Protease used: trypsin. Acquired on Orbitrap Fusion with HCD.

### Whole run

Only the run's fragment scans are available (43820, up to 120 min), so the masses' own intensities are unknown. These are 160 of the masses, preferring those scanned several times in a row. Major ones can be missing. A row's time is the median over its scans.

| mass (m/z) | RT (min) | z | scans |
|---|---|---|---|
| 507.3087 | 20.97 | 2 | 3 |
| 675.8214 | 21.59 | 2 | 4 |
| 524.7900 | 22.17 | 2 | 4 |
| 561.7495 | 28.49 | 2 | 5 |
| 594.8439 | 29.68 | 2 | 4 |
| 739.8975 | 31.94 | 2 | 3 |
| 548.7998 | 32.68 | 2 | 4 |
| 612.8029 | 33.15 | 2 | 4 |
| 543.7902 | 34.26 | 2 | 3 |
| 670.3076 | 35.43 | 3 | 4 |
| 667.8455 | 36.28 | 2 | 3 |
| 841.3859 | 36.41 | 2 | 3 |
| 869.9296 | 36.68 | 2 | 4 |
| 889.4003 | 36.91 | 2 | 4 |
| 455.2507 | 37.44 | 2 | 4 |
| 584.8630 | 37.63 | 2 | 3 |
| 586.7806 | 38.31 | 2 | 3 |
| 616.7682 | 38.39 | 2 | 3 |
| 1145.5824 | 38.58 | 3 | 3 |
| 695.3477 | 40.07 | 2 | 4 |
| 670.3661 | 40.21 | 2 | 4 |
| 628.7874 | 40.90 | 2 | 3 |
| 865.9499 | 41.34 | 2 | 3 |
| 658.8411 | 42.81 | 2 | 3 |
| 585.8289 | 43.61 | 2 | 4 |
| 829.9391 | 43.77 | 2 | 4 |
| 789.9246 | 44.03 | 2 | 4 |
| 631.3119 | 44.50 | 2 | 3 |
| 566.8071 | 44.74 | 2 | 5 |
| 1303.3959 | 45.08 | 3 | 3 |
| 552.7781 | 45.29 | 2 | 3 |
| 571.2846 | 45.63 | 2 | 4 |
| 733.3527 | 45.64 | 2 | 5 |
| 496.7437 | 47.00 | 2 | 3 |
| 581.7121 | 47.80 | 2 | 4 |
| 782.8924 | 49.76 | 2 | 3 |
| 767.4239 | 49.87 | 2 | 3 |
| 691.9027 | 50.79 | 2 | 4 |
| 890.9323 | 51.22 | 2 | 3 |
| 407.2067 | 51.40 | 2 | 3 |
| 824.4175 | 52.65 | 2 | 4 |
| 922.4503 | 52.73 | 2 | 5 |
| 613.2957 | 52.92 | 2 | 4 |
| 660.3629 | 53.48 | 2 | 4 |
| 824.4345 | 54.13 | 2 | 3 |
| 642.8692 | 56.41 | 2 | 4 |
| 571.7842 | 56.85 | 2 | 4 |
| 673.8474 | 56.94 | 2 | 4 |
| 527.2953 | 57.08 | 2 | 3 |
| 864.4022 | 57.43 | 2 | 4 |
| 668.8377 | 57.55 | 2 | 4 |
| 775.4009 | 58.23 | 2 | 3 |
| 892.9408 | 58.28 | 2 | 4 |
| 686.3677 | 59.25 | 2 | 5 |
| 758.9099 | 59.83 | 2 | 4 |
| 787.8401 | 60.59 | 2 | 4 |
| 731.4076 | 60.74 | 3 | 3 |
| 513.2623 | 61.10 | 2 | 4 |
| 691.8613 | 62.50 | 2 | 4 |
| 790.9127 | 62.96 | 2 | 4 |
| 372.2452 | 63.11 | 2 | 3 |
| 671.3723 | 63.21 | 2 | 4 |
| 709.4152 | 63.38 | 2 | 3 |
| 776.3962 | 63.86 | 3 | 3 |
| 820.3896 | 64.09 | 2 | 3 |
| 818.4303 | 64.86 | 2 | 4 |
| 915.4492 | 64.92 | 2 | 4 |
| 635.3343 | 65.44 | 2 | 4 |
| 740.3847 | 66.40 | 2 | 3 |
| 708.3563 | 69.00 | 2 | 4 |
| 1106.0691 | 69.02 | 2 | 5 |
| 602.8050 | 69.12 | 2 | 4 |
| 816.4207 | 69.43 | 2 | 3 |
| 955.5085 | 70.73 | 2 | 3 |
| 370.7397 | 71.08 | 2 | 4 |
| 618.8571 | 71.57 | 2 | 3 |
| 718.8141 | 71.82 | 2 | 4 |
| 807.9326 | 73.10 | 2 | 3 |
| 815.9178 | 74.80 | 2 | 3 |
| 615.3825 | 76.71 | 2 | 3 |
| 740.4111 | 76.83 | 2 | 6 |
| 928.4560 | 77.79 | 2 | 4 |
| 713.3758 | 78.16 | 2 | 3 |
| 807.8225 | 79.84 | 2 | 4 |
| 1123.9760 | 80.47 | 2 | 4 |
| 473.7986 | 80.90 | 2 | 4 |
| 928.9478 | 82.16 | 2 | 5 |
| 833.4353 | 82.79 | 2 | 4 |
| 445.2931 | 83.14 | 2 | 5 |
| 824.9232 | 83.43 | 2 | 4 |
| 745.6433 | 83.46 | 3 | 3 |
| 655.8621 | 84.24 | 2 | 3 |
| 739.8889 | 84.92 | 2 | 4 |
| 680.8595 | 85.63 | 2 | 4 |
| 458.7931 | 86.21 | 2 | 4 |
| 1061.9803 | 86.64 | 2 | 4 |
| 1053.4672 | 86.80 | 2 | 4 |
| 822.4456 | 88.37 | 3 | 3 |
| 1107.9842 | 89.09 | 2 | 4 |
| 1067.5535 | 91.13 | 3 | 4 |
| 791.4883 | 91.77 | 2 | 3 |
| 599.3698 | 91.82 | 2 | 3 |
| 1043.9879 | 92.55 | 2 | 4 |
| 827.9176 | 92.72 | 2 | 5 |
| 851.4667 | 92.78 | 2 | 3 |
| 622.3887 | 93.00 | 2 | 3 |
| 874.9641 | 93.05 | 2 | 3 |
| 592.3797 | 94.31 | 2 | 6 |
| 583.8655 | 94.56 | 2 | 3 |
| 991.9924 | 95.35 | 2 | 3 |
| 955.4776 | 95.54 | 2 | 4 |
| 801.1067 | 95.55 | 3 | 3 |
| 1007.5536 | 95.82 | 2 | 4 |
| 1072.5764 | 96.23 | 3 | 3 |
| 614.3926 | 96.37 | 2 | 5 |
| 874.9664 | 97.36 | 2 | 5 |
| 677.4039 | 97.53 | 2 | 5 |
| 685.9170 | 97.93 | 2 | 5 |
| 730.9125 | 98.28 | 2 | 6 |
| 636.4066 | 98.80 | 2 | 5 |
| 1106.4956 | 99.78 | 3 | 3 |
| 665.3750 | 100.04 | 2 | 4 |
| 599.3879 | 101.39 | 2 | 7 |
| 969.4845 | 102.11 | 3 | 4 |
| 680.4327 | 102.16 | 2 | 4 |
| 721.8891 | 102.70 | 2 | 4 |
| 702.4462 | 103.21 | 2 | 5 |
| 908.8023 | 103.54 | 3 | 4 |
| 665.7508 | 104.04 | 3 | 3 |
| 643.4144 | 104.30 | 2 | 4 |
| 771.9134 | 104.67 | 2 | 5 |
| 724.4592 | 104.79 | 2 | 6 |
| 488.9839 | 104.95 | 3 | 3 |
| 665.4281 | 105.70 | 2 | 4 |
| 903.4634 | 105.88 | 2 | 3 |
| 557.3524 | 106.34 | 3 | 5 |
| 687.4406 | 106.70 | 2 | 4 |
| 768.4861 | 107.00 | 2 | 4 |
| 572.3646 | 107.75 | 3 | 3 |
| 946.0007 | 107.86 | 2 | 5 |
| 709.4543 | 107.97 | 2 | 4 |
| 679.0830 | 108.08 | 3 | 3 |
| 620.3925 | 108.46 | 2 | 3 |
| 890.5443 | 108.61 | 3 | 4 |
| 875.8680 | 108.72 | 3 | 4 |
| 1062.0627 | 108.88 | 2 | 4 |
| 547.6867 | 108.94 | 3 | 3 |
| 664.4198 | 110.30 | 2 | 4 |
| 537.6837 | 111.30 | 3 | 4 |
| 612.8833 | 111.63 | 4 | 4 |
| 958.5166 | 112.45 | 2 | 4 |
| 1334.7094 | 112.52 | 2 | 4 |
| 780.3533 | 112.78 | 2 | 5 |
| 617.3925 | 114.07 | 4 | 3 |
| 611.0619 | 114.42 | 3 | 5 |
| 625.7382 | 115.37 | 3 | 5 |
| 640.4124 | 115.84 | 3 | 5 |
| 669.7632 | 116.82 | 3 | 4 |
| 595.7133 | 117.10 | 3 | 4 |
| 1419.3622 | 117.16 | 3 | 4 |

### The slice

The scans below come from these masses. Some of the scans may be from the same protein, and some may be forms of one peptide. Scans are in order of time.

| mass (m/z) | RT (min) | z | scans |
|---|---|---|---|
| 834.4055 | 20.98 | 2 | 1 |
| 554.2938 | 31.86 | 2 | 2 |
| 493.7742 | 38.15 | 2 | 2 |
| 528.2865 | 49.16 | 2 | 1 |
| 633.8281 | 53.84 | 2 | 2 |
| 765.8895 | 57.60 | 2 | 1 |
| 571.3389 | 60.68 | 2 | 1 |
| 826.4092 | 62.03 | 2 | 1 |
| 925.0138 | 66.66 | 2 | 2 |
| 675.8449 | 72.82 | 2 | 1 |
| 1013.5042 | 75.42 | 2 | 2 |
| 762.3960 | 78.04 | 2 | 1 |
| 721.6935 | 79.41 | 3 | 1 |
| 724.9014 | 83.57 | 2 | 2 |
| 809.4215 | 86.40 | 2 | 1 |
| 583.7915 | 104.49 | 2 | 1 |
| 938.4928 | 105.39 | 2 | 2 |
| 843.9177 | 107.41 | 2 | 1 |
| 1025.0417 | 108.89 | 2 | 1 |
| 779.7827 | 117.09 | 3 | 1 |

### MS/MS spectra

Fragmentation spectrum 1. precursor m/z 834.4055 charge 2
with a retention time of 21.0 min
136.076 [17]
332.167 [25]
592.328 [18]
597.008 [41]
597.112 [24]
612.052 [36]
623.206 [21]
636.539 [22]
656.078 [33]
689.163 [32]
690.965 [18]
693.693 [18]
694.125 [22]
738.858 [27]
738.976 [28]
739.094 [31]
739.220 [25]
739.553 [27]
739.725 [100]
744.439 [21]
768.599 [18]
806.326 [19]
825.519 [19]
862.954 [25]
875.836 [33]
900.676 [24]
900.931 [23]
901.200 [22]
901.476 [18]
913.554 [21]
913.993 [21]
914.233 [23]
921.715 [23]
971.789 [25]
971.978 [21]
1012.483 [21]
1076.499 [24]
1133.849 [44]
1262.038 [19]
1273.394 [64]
Interpretation: TVMFISQM(+15.99)NEAPGAR, 60%; or none of these, 40%
Peak annotations:
136.076 [17] (?)
332.167 [25] (b3)
592.328 [18] (?)
597.008 [41] (?)
597.112 [24] (?)
612.052 [36] (?)
623.206 [21] (?)
636.539 [22] (?)
656.078 [33] (?)
689.163 [32] (?)
690.965 [18] (?)
693.693 [18] (?)
694.125 [22] (?)
738.858 [27] (?)
738.976 [28] (?)
739.094 [31] (?)
739.220 [25] (?)
739.553 [27] (?)
739.725 [100] (?)
744.439 [21] (?)
768.599 [18] (?)
806.326 [19] (?)
825.519 [19] (?)
862.954 [25] (?)
875.836 [33] (?)
900.676 [24] (?)
900.931 [23] (?)
901.200 [22] (?)
901.476 [18] (?)
913.554 [21] (?)
913.993 [21] (?)
914.233 [23] (?)
921.715 [23] (?)
971.789 [25] (?)
971.978 [21] (?)
1012.483 [21] (y10-CH4SO)
1076.499 [24] (y10)
1133.849 [44] (?)
1262.038 [19] (?)
1273.394 [64] (?)

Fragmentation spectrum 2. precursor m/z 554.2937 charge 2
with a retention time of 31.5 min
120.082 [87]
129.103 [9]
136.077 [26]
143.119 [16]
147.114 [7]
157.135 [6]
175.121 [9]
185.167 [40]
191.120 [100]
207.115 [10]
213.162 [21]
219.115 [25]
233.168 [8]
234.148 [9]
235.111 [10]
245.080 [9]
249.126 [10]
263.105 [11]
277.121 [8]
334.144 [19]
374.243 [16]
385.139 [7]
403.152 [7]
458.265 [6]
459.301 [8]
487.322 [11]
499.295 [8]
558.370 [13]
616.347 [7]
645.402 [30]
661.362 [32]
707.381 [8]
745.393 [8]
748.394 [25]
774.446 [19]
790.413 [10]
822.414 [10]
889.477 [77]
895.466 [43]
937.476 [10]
Interpretation: AFDESAINLK, 99%
Peak annotations:
120.082 [87] (F immonium)
129.103 [9] (y1-H2O)
136.077 [26] (?)
143.119 [16] (?)
147.114 [7] (y1)
157.135 [6] (?)
175.121 [9] (?)
185.167 [40] (?)
191.120 [100] (a2)
207.115 [10] (?)
213.162 [21] (?)
219.115 [25] (b2)
233.168 [8] (?)
234.148 [9] (?)
235.111 [10] (int FD-CO)
245.080 [9] (int DE)
249.126 [10] (?)
263.105 [11] (int FD)
277.121 [8] (?)
334.144 [19] (b3)
374.243 [16] (y3)
385.139 [7] (?)
403.152 [7] (int DESA)
458.265 [6] (?)
459.301 [8] (?)
487.322 [11] (y4)
499.295 [8] (?)
558.370 [13] (y5)
616.347 [7] (?)
645.402 [30] (y6)
661.362 [32] (?)
707.381 [8] (?)
745.393 [8] (?)
748.394 [25] (?)
774.446 [19] (y7)
790.413 [10] (?)
822.414 [10] (?)
889.477 [77] (y8)
895.466 [43] (?)
937.476 [10] (?)

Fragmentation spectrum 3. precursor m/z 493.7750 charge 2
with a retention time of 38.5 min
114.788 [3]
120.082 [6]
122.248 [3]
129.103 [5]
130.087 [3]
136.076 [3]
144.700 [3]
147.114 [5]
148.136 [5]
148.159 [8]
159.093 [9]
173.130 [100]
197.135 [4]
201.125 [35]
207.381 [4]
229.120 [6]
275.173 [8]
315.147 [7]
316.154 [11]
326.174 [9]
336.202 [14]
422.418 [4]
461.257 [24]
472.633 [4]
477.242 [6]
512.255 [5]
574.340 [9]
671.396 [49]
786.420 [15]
Interpretation: SLDPIWQK, 99%
Peak annotations:
114.788 [3] (?)
120.082 [6] (?)
122.248 [3] (?)
129.103 [5] (y1-H2O)
130.087 [3] (y1-NH3)
136.076 [3] (?)
144.700 [3] (?)
147.114 [5] (y1)
148.136 [5] (?)
148.159 [8] (?)
159.093 [9] (W immonium)
173.130 [100] (a2)
197.135 [4] (?)
201.125 [35] (b2)
207.381 [4] (?)
229.120 [6] (int LD)
275.173 [8] (y2)
315.147 [7] (int WQ)
316.154 [11] (b3)
326.174 [9] (int LDP)
336.202 [14] (y5^2+)
422.418 [4] (?)
461.257 [24] (y3)
472.633 [4] (?)
477.242 [6] (?)
512.255 [5] (int DPIW)
574.340 [9] (y4)
671.396 [49] (y5)
786.420 [15] (y6)

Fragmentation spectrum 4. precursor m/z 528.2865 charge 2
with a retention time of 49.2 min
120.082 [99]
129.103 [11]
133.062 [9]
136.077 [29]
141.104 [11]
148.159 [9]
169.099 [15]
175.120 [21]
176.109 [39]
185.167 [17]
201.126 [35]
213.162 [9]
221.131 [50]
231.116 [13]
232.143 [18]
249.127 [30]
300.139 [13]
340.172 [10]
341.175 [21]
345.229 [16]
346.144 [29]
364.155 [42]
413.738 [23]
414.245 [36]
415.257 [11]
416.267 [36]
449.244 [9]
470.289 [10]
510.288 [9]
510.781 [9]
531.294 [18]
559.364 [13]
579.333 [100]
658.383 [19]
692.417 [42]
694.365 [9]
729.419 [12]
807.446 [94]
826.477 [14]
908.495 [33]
Interpretation: FTDIYAIGR, 99%
Peak annotations:
120.082 [99] (F immonium)
129.103 [11] (?)
133.062 [9] (?)
136.077 [29] (Y immonium)
141.104 [11] (?)
148.159 [9] (?)
169.099 [15] (?)
175.120 [21] (y1)
176.109 [39] (?)
185.167 [17] (?)
201.126 [35] (?)
213.162 [9] (?)
221.131 [50] (a2)
231.116 [13] (b2-H2O)
232.143 [18] (y2)
249.127 [30] (b2)
300.139 [13] (?)
340.172 [10] (?)
341.175 [21] (?)
345.229 [16] (y3)
346.144 [29] (b3-H2O)
364.155 [42] (b3)
413.738 [23] (?)
414.245 [36] (?)
415.257 [11] (?)
416.267 [36] (y4)
449.244 [9] (?)
470.289 [10] (?)
510.288 [9] (?)
510.781 [9] (?)
531.294 [18] (?)
559.364 [13] (?)
579.333 [100] (y5)
658.383 [19] (?)
692.417 [42] (y6)
694.365 [9] (?)
729.419 [12] (?)
807.446 [94] (y7)
826.477 [14] (?)
908.495 [33] (y8)

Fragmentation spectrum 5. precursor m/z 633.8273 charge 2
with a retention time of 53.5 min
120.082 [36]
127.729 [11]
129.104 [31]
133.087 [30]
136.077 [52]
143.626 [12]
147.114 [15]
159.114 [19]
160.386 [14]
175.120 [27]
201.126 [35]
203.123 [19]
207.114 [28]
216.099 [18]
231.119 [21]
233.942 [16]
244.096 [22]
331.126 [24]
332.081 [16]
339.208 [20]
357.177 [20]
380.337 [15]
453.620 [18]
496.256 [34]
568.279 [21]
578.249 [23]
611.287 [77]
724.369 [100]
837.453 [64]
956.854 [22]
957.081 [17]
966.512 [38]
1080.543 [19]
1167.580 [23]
Interpretation: VSNEILDFSSR, 99%
Peak annotations:
120.082 [36] (F immonium)
127.729 [11] (?)
129.104 [31] (?)
133.087 [30] (?)
136.077 [52] (?)
143.626 [12] (?)
147.114 [15] (?)
159.114 [19] (a2)
160.386 [14] (?)
175.120 [27] (y1)
201.126 [35] (?)
203.123 [19] (?)
207.114 [28] (?)
216.099 [18] (int NE-CO)
231.119 [21] (?)
233.942 [16] (?)
244.096 [22] (int NE)
331.126 [24] (int SNE)
332.081 [16] (?)
339.208 [20] (?)
357.177 [20] (?)
380.337 [15] (?)
453.620 [18] (?)
496.256 [34] (y4)
568.279 [21] (?)
578.249 [23] (?)
611.287 [77] (y5)
724.369 [100] (y6)
837.453 [64] (y7)
956.854 [22] (?)
957.081 [17] (?)
966.512 [38] (?)
1080.543 [19] (y9)
1167.580 [23] (y10)

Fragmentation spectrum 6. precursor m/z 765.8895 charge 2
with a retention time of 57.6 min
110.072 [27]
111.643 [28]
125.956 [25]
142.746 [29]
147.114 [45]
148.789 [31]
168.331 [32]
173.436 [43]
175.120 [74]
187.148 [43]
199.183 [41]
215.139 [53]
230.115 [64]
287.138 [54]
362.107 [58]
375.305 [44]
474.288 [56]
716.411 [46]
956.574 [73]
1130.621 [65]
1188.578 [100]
Interpretation: LTQNDQDELWLR, 90%
Peak annotations:
110.072 [27] (?)
111.643 [28] (?)
125.956 [25] (?)
142.746 [29] (?)
147.114 [45] (?)
148.789 [31] (?)
168.331 [32] (?)
173.436 [43] (?)
175.120 [74] (y1)
187.148 [43] (a2)
199.183 [41] (?)
215.139 [53] (b2)
230.115 [64] (?)
287.138 [54] (?)
362.107 [58] (?)
375.305 [44] (?)
474.288 [56] (y3)
716.411 [46] (y5)
956.574 [73] (?)
1130.621 [65] (?)
1188.578 [100] (y9)

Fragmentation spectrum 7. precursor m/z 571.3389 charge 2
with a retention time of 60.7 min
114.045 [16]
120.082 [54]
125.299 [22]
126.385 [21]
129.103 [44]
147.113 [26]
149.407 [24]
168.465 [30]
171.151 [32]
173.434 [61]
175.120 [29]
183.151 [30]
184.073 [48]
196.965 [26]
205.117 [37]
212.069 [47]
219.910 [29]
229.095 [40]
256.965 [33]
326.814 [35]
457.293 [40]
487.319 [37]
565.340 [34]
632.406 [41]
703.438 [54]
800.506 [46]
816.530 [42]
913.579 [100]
Interpretation: NNPLAAISTLK, 99%
Peak annotations:
114.045 [16] (?)
120.082 [54] (?)
125.299 [22] (?)
126.385 [21] (?)
129.103 [44] (y1-H2O)
147.113 [26] (y1)
149.407 [24] (?)
168.465 [30] (?)
171.151 [32] (?)
173.434 [61] (?)
175.120 [29] (?)
183.151 [30] (?)
184.073 [48] (?)
196.965 [26] (?)
205.117 [37] (?)
212.069 [47] (b2-NH3)
219.910 [29] (?)
229.095 [40] (b2)
256.965 [33] (?)
326.814 [35] (?)
457.293 [40] (y9^2+)
487.319 [37] (?)
565.340 [34] (?)
632.406 [41] (y6)
703.438 [54] (y7)
800.506 [46] (?)
816.530 [42] (y8)
913.579 [100] (y9)

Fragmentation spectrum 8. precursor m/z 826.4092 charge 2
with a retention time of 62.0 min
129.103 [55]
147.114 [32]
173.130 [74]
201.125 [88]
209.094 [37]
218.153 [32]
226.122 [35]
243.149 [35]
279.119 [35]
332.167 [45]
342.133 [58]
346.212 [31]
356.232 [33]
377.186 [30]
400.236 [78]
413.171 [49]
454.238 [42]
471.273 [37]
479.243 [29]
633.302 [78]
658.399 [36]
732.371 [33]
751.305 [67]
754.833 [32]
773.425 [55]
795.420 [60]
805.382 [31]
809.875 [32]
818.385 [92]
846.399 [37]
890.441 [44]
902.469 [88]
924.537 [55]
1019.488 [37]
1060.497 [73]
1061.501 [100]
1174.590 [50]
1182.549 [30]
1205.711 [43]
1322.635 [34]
Interpretation: TVMFISQMNEAPGAR, 90%
Peak annotations:
129.103 [55] (?)
147.114 [32] (?)
173.130 [74] (a2)
201.125 [88] (b2)
209.094 [37] (?)
218.153 [32] (?)
226.122 [35] (int APG)
243.149 [35] (?)
279.119 [35] (?)
332.167 [45] (b3)
342.133 [58] (?)
346.212 [31] (?)
356.232 [33] (?)
377.186 [30] (?)
400.236 [78] (y4)
413.171 [49] (?)
454.238 [42] (?)
471.273 [37] (y5)
479.243 [29] (b4)
633.302 [78] (?)
658.399 [36] (?)
732.371 [33] (?)
751.305 [67] (?)
754.833 [32] (?)
773.425 [55] (?)
795.420 [60] (?)
805.382 [31] (?)
809.875 [32] (?)
818.385 [92] (?)
846.399 [37] (?)
890.441 [44] (?)
902.469 [88] (?)
924.537 [55] (?)
1019.488 [37] (?)
1060.497 [73] (y10)
1061.501 [100] (?)
1174.590 [50] (?)
1182.549 [30] (?)
1205.711 [43] (?)
1322.635 [34] (?)

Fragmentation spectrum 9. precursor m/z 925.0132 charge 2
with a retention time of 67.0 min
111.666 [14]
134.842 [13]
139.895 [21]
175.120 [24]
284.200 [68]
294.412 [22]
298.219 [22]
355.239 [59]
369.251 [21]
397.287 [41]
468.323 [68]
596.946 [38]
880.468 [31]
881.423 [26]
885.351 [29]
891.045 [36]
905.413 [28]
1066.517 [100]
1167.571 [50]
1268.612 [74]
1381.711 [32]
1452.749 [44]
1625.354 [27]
Interpretation: VAIIAITTPDTAYTSSPK, 90%
Peak annotations:
111.666 [14] (?)
134.842 [13] (?)
139.895 [21] (?)
175.120 [24] (?)
284.200 [68] (b3)
294.412 [22] (?)
298.219 [22] (int AII)
355.239 [59] (?)
369.251 [21] (?)
397.287 [41] (b4)
468.323 [68] (b5)
596.946 [38] (?)
880.468 [31] (?)
881.423 [26] (?)
885.351 [29] (?)
891.045 [36] (?)
905.413 [28] (?)
1066.517 [100] (y10)
1167.571 [50] (y11)
1268.612 [74] (y12)
1381.711 [32] (y13)
1452.749 [44] (y14)
1625.354 [27] (?)

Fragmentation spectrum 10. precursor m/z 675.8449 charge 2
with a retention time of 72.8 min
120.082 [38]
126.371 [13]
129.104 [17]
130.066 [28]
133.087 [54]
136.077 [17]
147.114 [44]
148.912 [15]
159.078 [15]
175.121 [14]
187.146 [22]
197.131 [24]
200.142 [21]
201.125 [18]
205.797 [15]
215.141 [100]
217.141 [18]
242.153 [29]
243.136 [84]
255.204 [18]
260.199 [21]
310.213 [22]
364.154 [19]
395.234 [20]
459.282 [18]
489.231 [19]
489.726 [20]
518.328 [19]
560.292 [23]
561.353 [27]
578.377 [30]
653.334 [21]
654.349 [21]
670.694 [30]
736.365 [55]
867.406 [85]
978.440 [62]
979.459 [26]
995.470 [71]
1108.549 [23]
Interpretation: ELIQMSEEMLK, 99%
Peak annotations:
120.082 [38] (?)
126.371 [13] (?)
129.104 [17] (y1-H2O)
130.066 [28] (?)
133.087 [54] (?)
136.077 [17] (?)
147.114 [44] (y1)
148.912 [15] (?)
159.078 [15] (?)
175.121 [14] (?)
187.146 [22] (?)
197.131 [24] (?)
200.142 [21] (?)
201.125 [18] (?)
205.797 [15] (?)
215.141 [100] (a2)
217.141 [18] (?)
242.153 [29] (int IQ)
243.136 [84] (b2)
255.204 [18] (?)
260.199 [21] (y2)
310.213 [22] (?)
364.154 [19] (?)
395.234 [20] (?)
459.282 [18] (?)
489.231 [19] (y8-H2O^2+)
489.726 [20] (y8-NH3^2+)
518.328 [19] (?)
560.292 [23] (?)
561.353 [27] (?)
578.377 [30] (?)
653.334 [21] (?)
654.349 [21] (?)
670.694 [30] (?)
736.365 [55] (y6)
867.406 [85] (y7)
978.440 [62] (y8-NH3)
979.459 [26] (?)
995.470 [71] (y8)
1108.549 [23] (y9)

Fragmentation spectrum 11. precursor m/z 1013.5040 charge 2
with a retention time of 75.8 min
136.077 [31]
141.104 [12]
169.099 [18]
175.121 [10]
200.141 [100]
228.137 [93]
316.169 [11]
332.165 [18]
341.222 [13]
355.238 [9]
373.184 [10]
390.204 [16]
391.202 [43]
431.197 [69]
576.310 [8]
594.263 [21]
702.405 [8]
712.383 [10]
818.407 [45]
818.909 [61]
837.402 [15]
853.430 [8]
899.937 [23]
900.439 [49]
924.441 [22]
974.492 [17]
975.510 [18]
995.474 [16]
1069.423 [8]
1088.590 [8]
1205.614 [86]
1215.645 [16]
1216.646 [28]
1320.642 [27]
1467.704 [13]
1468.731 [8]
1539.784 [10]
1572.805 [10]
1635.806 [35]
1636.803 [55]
Interpretation: NIYPAFDPLASSSSSVNEK, 99%
Peak annotations:
136.077 [31] (Y immonium)
141.104 [12] (int PA-CO)
169.099 [18] (int PA)
175.121 [10] (?)
200.141 [100] (a2)
228.137 [93] (b2)
316.169 [11] (int PAF)
332.165 [18] (int YPA)
341.222 [13] (?)
355.238 [9] (?)
373.184 [10] (?)
390.204 [16] (y3)
391.202 [43] (b3)
431.197 [69] (int PAFD)
576.310 [8] (y5)
594.263 [21] (?)
702.405 [8] (?)
712.383 [10] (?)
818.407 [45] (y16^2+)
818.909 [61] (y16^2+ isotope)
837.402 [15] (y8)
853.430 [8] (?)
899.937 [23] (y17^2+)
900.439 [49] (b8-H2O)
924.441 [22] (y9)
974.492 [17] (?)
975.510 [18] (?)
995.474 [16] (y10)
1069.423 [8] (?)
1088.590 [8] (?)
1205.614 [86] (y12)
1215.645 [16] (?)
1216.646 [28] (?)
1320.642 [27] (y13)
1467.704 [13] (y14)
1468.731 [8] (?)
1539.784 [10] (?)
1572.805 [10] (?)
1635.806 [35] (y16)
1636.803 [55] (b16)

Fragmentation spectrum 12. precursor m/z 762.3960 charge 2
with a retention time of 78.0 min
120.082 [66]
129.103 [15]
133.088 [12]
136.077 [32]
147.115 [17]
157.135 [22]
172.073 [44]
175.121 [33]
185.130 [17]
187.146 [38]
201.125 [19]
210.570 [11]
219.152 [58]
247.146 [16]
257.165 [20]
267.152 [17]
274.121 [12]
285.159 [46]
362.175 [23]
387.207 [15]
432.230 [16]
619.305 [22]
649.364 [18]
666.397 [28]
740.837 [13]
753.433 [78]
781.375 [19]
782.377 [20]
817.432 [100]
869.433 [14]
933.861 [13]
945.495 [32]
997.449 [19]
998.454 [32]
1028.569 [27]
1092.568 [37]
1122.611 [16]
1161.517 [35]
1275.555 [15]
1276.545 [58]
Interpretation: GNIFFQPVGM(+15.99)LER, 99%
Peak annotations:
120.082 [66] (F immonium)
129.103 [15] (?)
133.088 [12] (?)
136.077 [32] (?)
147.115 [17] (?)
157.135 [22] (?)
172.073 [44] (b2)
175.121 [33] (y1)
185.130 [17] (?)
187.146 [38] (?)
201.125 [19] (?)
210.570 [11] (?)
219.152 [58] (?)
247.146 [16] (?)
257.165 [20] (a3)
267.152 [17] (b3-H2O)
274.121 [12] (?)
285.159 [46] (b3)
362.175 [23] (?)
387.207 [15] (?)
432.230 [16] (b4)
619.305 [22] (?)
649.364 [18] (?)
666.397 [28] (?)
740.837 [13] (?)
753.433 [78] (y7-CH4SO)
781.375 [19] (?)
782.377 [20] (?)
817.432 [100] (y7)
869.433 [14] (?)
933.861 [13] (?)
945.495 [32] (y8)
997.449 [19] (?)
998.454 [32] (?)
1028.569 [27] (y9-CH4SO)
1092.568 [37] (y9)
1122.611 [16] (?)
1161.517 [35] (?)
1275.555 [15] (?)
1276.545 [58] (?)

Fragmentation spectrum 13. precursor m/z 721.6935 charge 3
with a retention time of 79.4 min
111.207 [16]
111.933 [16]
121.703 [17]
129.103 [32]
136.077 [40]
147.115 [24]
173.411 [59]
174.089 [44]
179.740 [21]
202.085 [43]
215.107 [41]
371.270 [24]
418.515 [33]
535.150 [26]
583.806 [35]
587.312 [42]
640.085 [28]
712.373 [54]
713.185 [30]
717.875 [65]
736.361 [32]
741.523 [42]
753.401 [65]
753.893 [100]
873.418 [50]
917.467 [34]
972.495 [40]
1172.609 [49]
Interpretation: NSQDNVAYVSLVHEIDMTK, 99%
Peak annotations:
111.207 [16] (?)
111.933 [16] (?)
121.703 [17] (?)
129.103 [32] (y1-H2O)
136.077 [40] (Y immonium)
147.115 [24] (y1)
173.411 [59] (?)
174.089 [44] (a2)
179.740 [21] (?)
202.085 [43] (b2)
215.107 [41] (?)
371.270 [24] (?)
418.515 [33] (?)
535.150 [26] (?)
583.806 [35] (?)
587.312 [42] (?)
640.085 [28] (?)
712.373 [54] (?)
713.185 [30] (?)
717.875 [65] (y12^2+)
736.361 [32] (y6)
741.523 [42] (?)
753.401 [65] (y13^2+)
753.893 [100] (?)
873.418 [50] (y7)
917.467 [34] (y16^2+)
972.495 [40] (y8)
1172.609 [49] (y10)

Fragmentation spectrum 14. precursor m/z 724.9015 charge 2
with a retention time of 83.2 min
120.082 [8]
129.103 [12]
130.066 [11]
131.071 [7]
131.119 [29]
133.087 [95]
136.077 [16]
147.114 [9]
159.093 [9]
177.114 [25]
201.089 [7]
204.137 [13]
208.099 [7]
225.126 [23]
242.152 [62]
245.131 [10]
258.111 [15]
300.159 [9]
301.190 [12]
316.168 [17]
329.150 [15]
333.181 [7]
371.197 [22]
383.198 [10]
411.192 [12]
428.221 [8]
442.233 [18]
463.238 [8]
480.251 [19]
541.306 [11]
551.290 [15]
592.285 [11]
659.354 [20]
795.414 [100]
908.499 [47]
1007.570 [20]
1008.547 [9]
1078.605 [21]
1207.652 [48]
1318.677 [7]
Interpretation: IQEAVLPFAFEGK, 99%
Peak annotations:
120.082 [8] (F immonium)
129.103 [12] (y1-H2O)
130.066 [11] (?)
131.071 [7] (?)
131.119 [29] (?)
133.087 [95] (?)
136.077 [16] (?)
147.114 [9] (y1)
159.093 [9] (?)
177.114 [25] (?)
201.089 [7] (int EA)
204.137 [13] (y2)
208.099 [7] (?)
225.126 [23] (b2-NH3)
242.152 [62] (b2)
245.131 [10] (int PF)
258.111 [15] (int QE)
300.159 [9] (int EAV)
301.190 [12] (?)
316.168 [17] (int PFA)
329.150 [15] (int QEA)
333.181 [7] (y3)
371.197 [22] (b3)
383.198 [10] (?)
411.192 [12] (?)
428.221 [8] (int QEAV)
442.233 [18] (b4)
463.238 [8] (int PFAF)
480.251 [19] (y4)
541.306 [11] (b5)
551.290 [15] (y5)
592.285 [11] (int PFAFE)
659.354 [20] (y12-H2O^2+)
795.414 [100] (y7)
908.499 [47] (y8)
1007.570 [20] (y9)
1008.547 [9] (?)
1078.605 [21] (y10)
1207.652 [48] (y11)
1318.677 [7] (y12-NH3)

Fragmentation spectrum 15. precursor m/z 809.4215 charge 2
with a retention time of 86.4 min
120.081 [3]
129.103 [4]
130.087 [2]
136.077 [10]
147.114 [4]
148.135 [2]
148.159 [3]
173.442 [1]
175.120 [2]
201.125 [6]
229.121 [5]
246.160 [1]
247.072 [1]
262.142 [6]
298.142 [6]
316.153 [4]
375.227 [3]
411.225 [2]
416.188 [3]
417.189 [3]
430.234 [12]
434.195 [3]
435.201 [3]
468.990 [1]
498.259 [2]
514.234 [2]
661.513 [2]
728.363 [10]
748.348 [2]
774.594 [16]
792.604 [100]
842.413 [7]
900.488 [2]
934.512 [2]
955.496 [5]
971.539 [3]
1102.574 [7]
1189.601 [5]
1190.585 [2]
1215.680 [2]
Interpretation: DLSLSFLNPSNPGEK, 99%
Peak annotations:
120.081 [3] (F immonium)
129.103 [4] (y1-H2O)
130.087 [2] (y1-NH3)
136.077 [10] (?)
147.114 [4] (y1)
148.135 [2] (?)
148.159 [3] (?)
173.442 [1] (?)
175.120 [2] (?)
201.125 [6] (a2)
229.121 [5] (b2)
246.160 [1] (?)
247.072 [1] (?)
262.142 [6] (?)
298.142 [6] (b3-H2O)
316.153 [4] (b3)
375.227 [3] (?)
411.225 [2] (b4-H2O)
416.188 [3] (?)
417.189 [3] (?)
430.234 [12] (y4)
434.195 [3] (?)
435.201 [3] (?)
468.990 [1] (?)
498.259 [2] (b5-H2O)
514.234 [2] (?)
661.513 [2] (?)
728.363 [10] (y7)
748.348 [2] (?)
774.594 [16] (?)
792.604 [100] (?)
842.413 [7] (y8)
900.488 [2] (?)
934.512 [2] (?)
955.496 [5] (y9)
971.539 [3] (?)
1102.574 [7] (y10)
1189.601 [5] (y11)
1190.585 [2] (?)
1215.680 [2] (?)

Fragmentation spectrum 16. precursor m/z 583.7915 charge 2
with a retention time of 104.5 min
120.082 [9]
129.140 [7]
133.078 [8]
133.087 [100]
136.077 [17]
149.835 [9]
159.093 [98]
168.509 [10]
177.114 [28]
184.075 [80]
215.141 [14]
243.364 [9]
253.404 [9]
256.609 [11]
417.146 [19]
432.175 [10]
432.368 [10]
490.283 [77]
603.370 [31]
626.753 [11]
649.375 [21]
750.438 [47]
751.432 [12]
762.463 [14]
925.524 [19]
Interpretation: DDWFLPAFR, 90%
Peak annotations:
120.082 [9] (F immonium)
129.140 [7] (?)
133.078 [8] (?)
133.087 [100] (?)
136.077 [17] (?)
149.835 [9] (?)
159.093 [98] (W immonium)
168.509 [10] (?)
177.114 [28] (?)
184.075 [80] (?)
215.141 [14] (?)
243.364 [9] (?)
253.404 [9] (?)
256.609 [11] (?)
417.146 [19] (b3)
432.175 [10] (?)
432.368 [10] (?)
490.283 [77] (y4)
603.370 [31] (y5)
626.753 [11] (?)
649.375 [21] (?)
750.438 [47] (y6)
751.432 [12] (?)
762.463 [14] (?)
925.524 [19] (?)

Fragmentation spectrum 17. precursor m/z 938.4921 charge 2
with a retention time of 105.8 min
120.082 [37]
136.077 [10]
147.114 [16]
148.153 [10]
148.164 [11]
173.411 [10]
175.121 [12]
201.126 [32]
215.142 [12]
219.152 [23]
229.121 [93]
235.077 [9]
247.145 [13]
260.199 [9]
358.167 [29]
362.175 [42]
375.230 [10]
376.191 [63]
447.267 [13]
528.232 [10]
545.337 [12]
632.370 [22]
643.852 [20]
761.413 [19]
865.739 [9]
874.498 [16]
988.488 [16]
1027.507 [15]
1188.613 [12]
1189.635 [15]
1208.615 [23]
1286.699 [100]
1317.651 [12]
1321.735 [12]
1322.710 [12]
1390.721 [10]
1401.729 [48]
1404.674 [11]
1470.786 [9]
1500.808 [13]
Interpretation: VEFVDPSDILESGIDIK, 99%
Peak annotations:
120.082 [37] (F immonium)
136.077 [10] (?)
147.114 [16] (y1)
148.153 [10] (?)
148.164 [11] (?)
173.411 [10] (?)
175.121 [12] (?)
201.126 [32] (a2)
215.142 [12] (?)
219.152 [23] (int FV-CO)
229.121 [93] (b2)
235.077 [9] (?)
247.145 [13] (int FV)
260.199 [9] (y2)
358.167 [29] (?)
362.175 [42] (int FVD)
375.230 [10] (y3)
376.191 [63] (b3)
447.267 [13] (?)
528.232 [10] (?)
545.337 [12] (y5)
632.370 [22] (y6)
643.852 [20] (y12^2+)
761.413 [19] (y7)
865.739 [9] (?)
874.498 [16] (y8)
988.488 [16] (?)
1027.507 [15] (?)
1188.613 [12] (?)
1189.635 [15] (y11)
1208.615 [23] (?)
1286.699 [100] (y12)
1317.651 [12] (?)
1321.735 [12] (?)
1322.710 [12] (?)
1390.721 [10] (?)
1401.729 [48] (y13)
1404.674 [11] (?)
1470.786 [9] (?)
1500.808 [13] (y14)

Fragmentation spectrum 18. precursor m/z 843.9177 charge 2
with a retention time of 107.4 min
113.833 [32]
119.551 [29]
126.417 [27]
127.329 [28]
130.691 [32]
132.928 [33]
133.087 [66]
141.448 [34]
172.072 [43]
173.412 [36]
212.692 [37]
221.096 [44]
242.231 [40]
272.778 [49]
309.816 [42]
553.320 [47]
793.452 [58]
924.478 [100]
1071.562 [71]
Interpretation: GNDDTLFMLVDGYVK, 90%
Peak annotations:
113.833 [32] (?)
119.551 [29] (?)
126.417 [27] (?)
127.329 [28] (?)
130.691 [32] (?)
132.928 [33] (?)
133.087 [66] (?)
141.448 [34] (?)
172.072 [43] (b2)
173.412 [36] (?)
212.692 [37] (?)
221.096 [44] (?)
242.231 [40] (?)
272.778 [49] (?)
309.816 [42] (?)
553.320 [47] (?)
793.452 [58] (y7)
924.478 [100] (y8)
1071.562 [71] (y9)

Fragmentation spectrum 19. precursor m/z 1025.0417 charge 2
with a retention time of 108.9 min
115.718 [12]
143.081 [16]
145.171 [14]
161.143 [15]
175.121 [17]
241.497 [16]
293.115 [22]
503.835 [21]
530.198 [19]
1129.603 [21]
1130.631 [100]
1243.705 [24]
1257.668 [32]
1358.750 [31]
Interpretation: EYLADVDLPSPIVDISFR, 90%
Peak annotations:
115.718 [12] (?)
143.081 [16] (?)
145.171 [14] (?)
161.143 [15] (?)
175.121 [17] (y1)
241.497 [16] (?)
293.115 [22] (b2)
503.835 [21] (?)
530.198 [19] (?)
1129.603 [21] (?)
1130.631 [100] (y10)
1243.705 [24] (y11)
1257.668 [32] (?)
1358.750 [31] (y12)

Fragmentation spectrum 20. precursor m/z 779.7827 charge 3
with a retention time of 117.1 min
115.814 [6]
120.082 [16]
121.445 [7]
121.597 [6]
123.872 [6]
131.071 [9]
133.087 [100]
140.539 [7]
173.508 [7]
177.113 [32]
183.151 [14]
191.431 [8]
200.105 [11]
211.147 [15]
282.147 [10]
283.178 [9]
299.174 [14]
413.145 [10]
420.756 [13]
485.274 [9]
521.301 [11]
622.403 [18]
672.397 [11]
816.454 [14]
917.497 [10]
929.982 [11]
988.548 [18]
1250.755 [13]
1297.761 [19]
Interpretation: QAVPLLFAEAPLVATGIEADIAK, 90%
Peak annotations:
115.814 [6] (?)
120.082 [16] (F immonium)
121.445 [7] (?)
121.597 [6] (?)
123.872 [6] (?)
131.071 [9] (?)
133.087 [100] (?)
140.539 [7] (?)
173.508 [7] (?)
177.113 [32] (?)
183.151 [14] (?)
191.431 [8] (?)
200.105 [11] (b2)
211.147 [15] (?)
282.147 [10] (b3-NH3)
283.178 [9] (?)
299.174 [14] (b3)
413.145 [10] (?)
420.756 [13] (?)
485.274 [9] (?)
521.301 [11] (?)
622.403 [18] (b6)
672.397 [11] (?)
816.454 [14] (y8)
917.497 [10] (y9)
929.982 [11] (?)
988.548 [18] (y10)
1250.755 [13] (?)
1297.761 [19] (y13)

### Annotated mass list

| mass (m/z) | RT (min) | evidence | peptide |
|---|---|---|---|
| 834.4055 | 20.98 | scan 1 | TVMFISQM(+15.99)NEAPGAR (uncertain) |
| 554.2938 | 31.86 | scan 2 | AFDESAINLK |
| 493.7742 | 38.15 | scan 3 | SLDPIWQK |
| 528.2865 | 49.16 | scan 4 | FTDIYAIGR |
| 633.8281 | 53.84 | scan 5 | VSNEILDFSSR |
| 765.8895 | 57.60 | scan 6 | LTQNDQDELWLR |
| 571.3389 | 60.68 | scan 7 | NNPLAAISTLK |
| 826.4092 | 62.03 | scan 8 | TVMFISQMNEAPGAR |
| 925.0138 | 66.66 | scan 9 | VAIIAITTPDTAYTSSPK |
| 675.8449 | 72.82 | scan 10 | ELIQMSEEMLK |
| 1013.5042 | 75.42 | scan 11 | NIYPAFDPLASSSSSVNEK |
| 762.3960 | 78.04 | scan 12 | GNIFFQPVGM(+15.99)LER |
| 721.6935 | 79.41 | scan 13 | NSQDNVAYVSLVHEIDMTK |
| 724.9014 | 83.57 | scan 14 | IQEAVLPFAFEGK |
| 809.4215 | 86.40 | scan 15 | DLSLSFLNPSNPGEK |
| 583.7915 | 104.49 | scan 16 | DDWFLPAFR |
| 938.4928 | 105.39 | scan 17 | VEFVDPSDILESGIDIK |
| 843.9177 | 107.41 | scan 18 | GNDDTLFMLVDGYVK |
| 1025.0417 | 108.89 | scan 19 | EYLADVDLPSPIVDISFR |
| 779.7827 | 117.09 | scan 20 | QAVPLLFAEAPLVATGIEADIAK |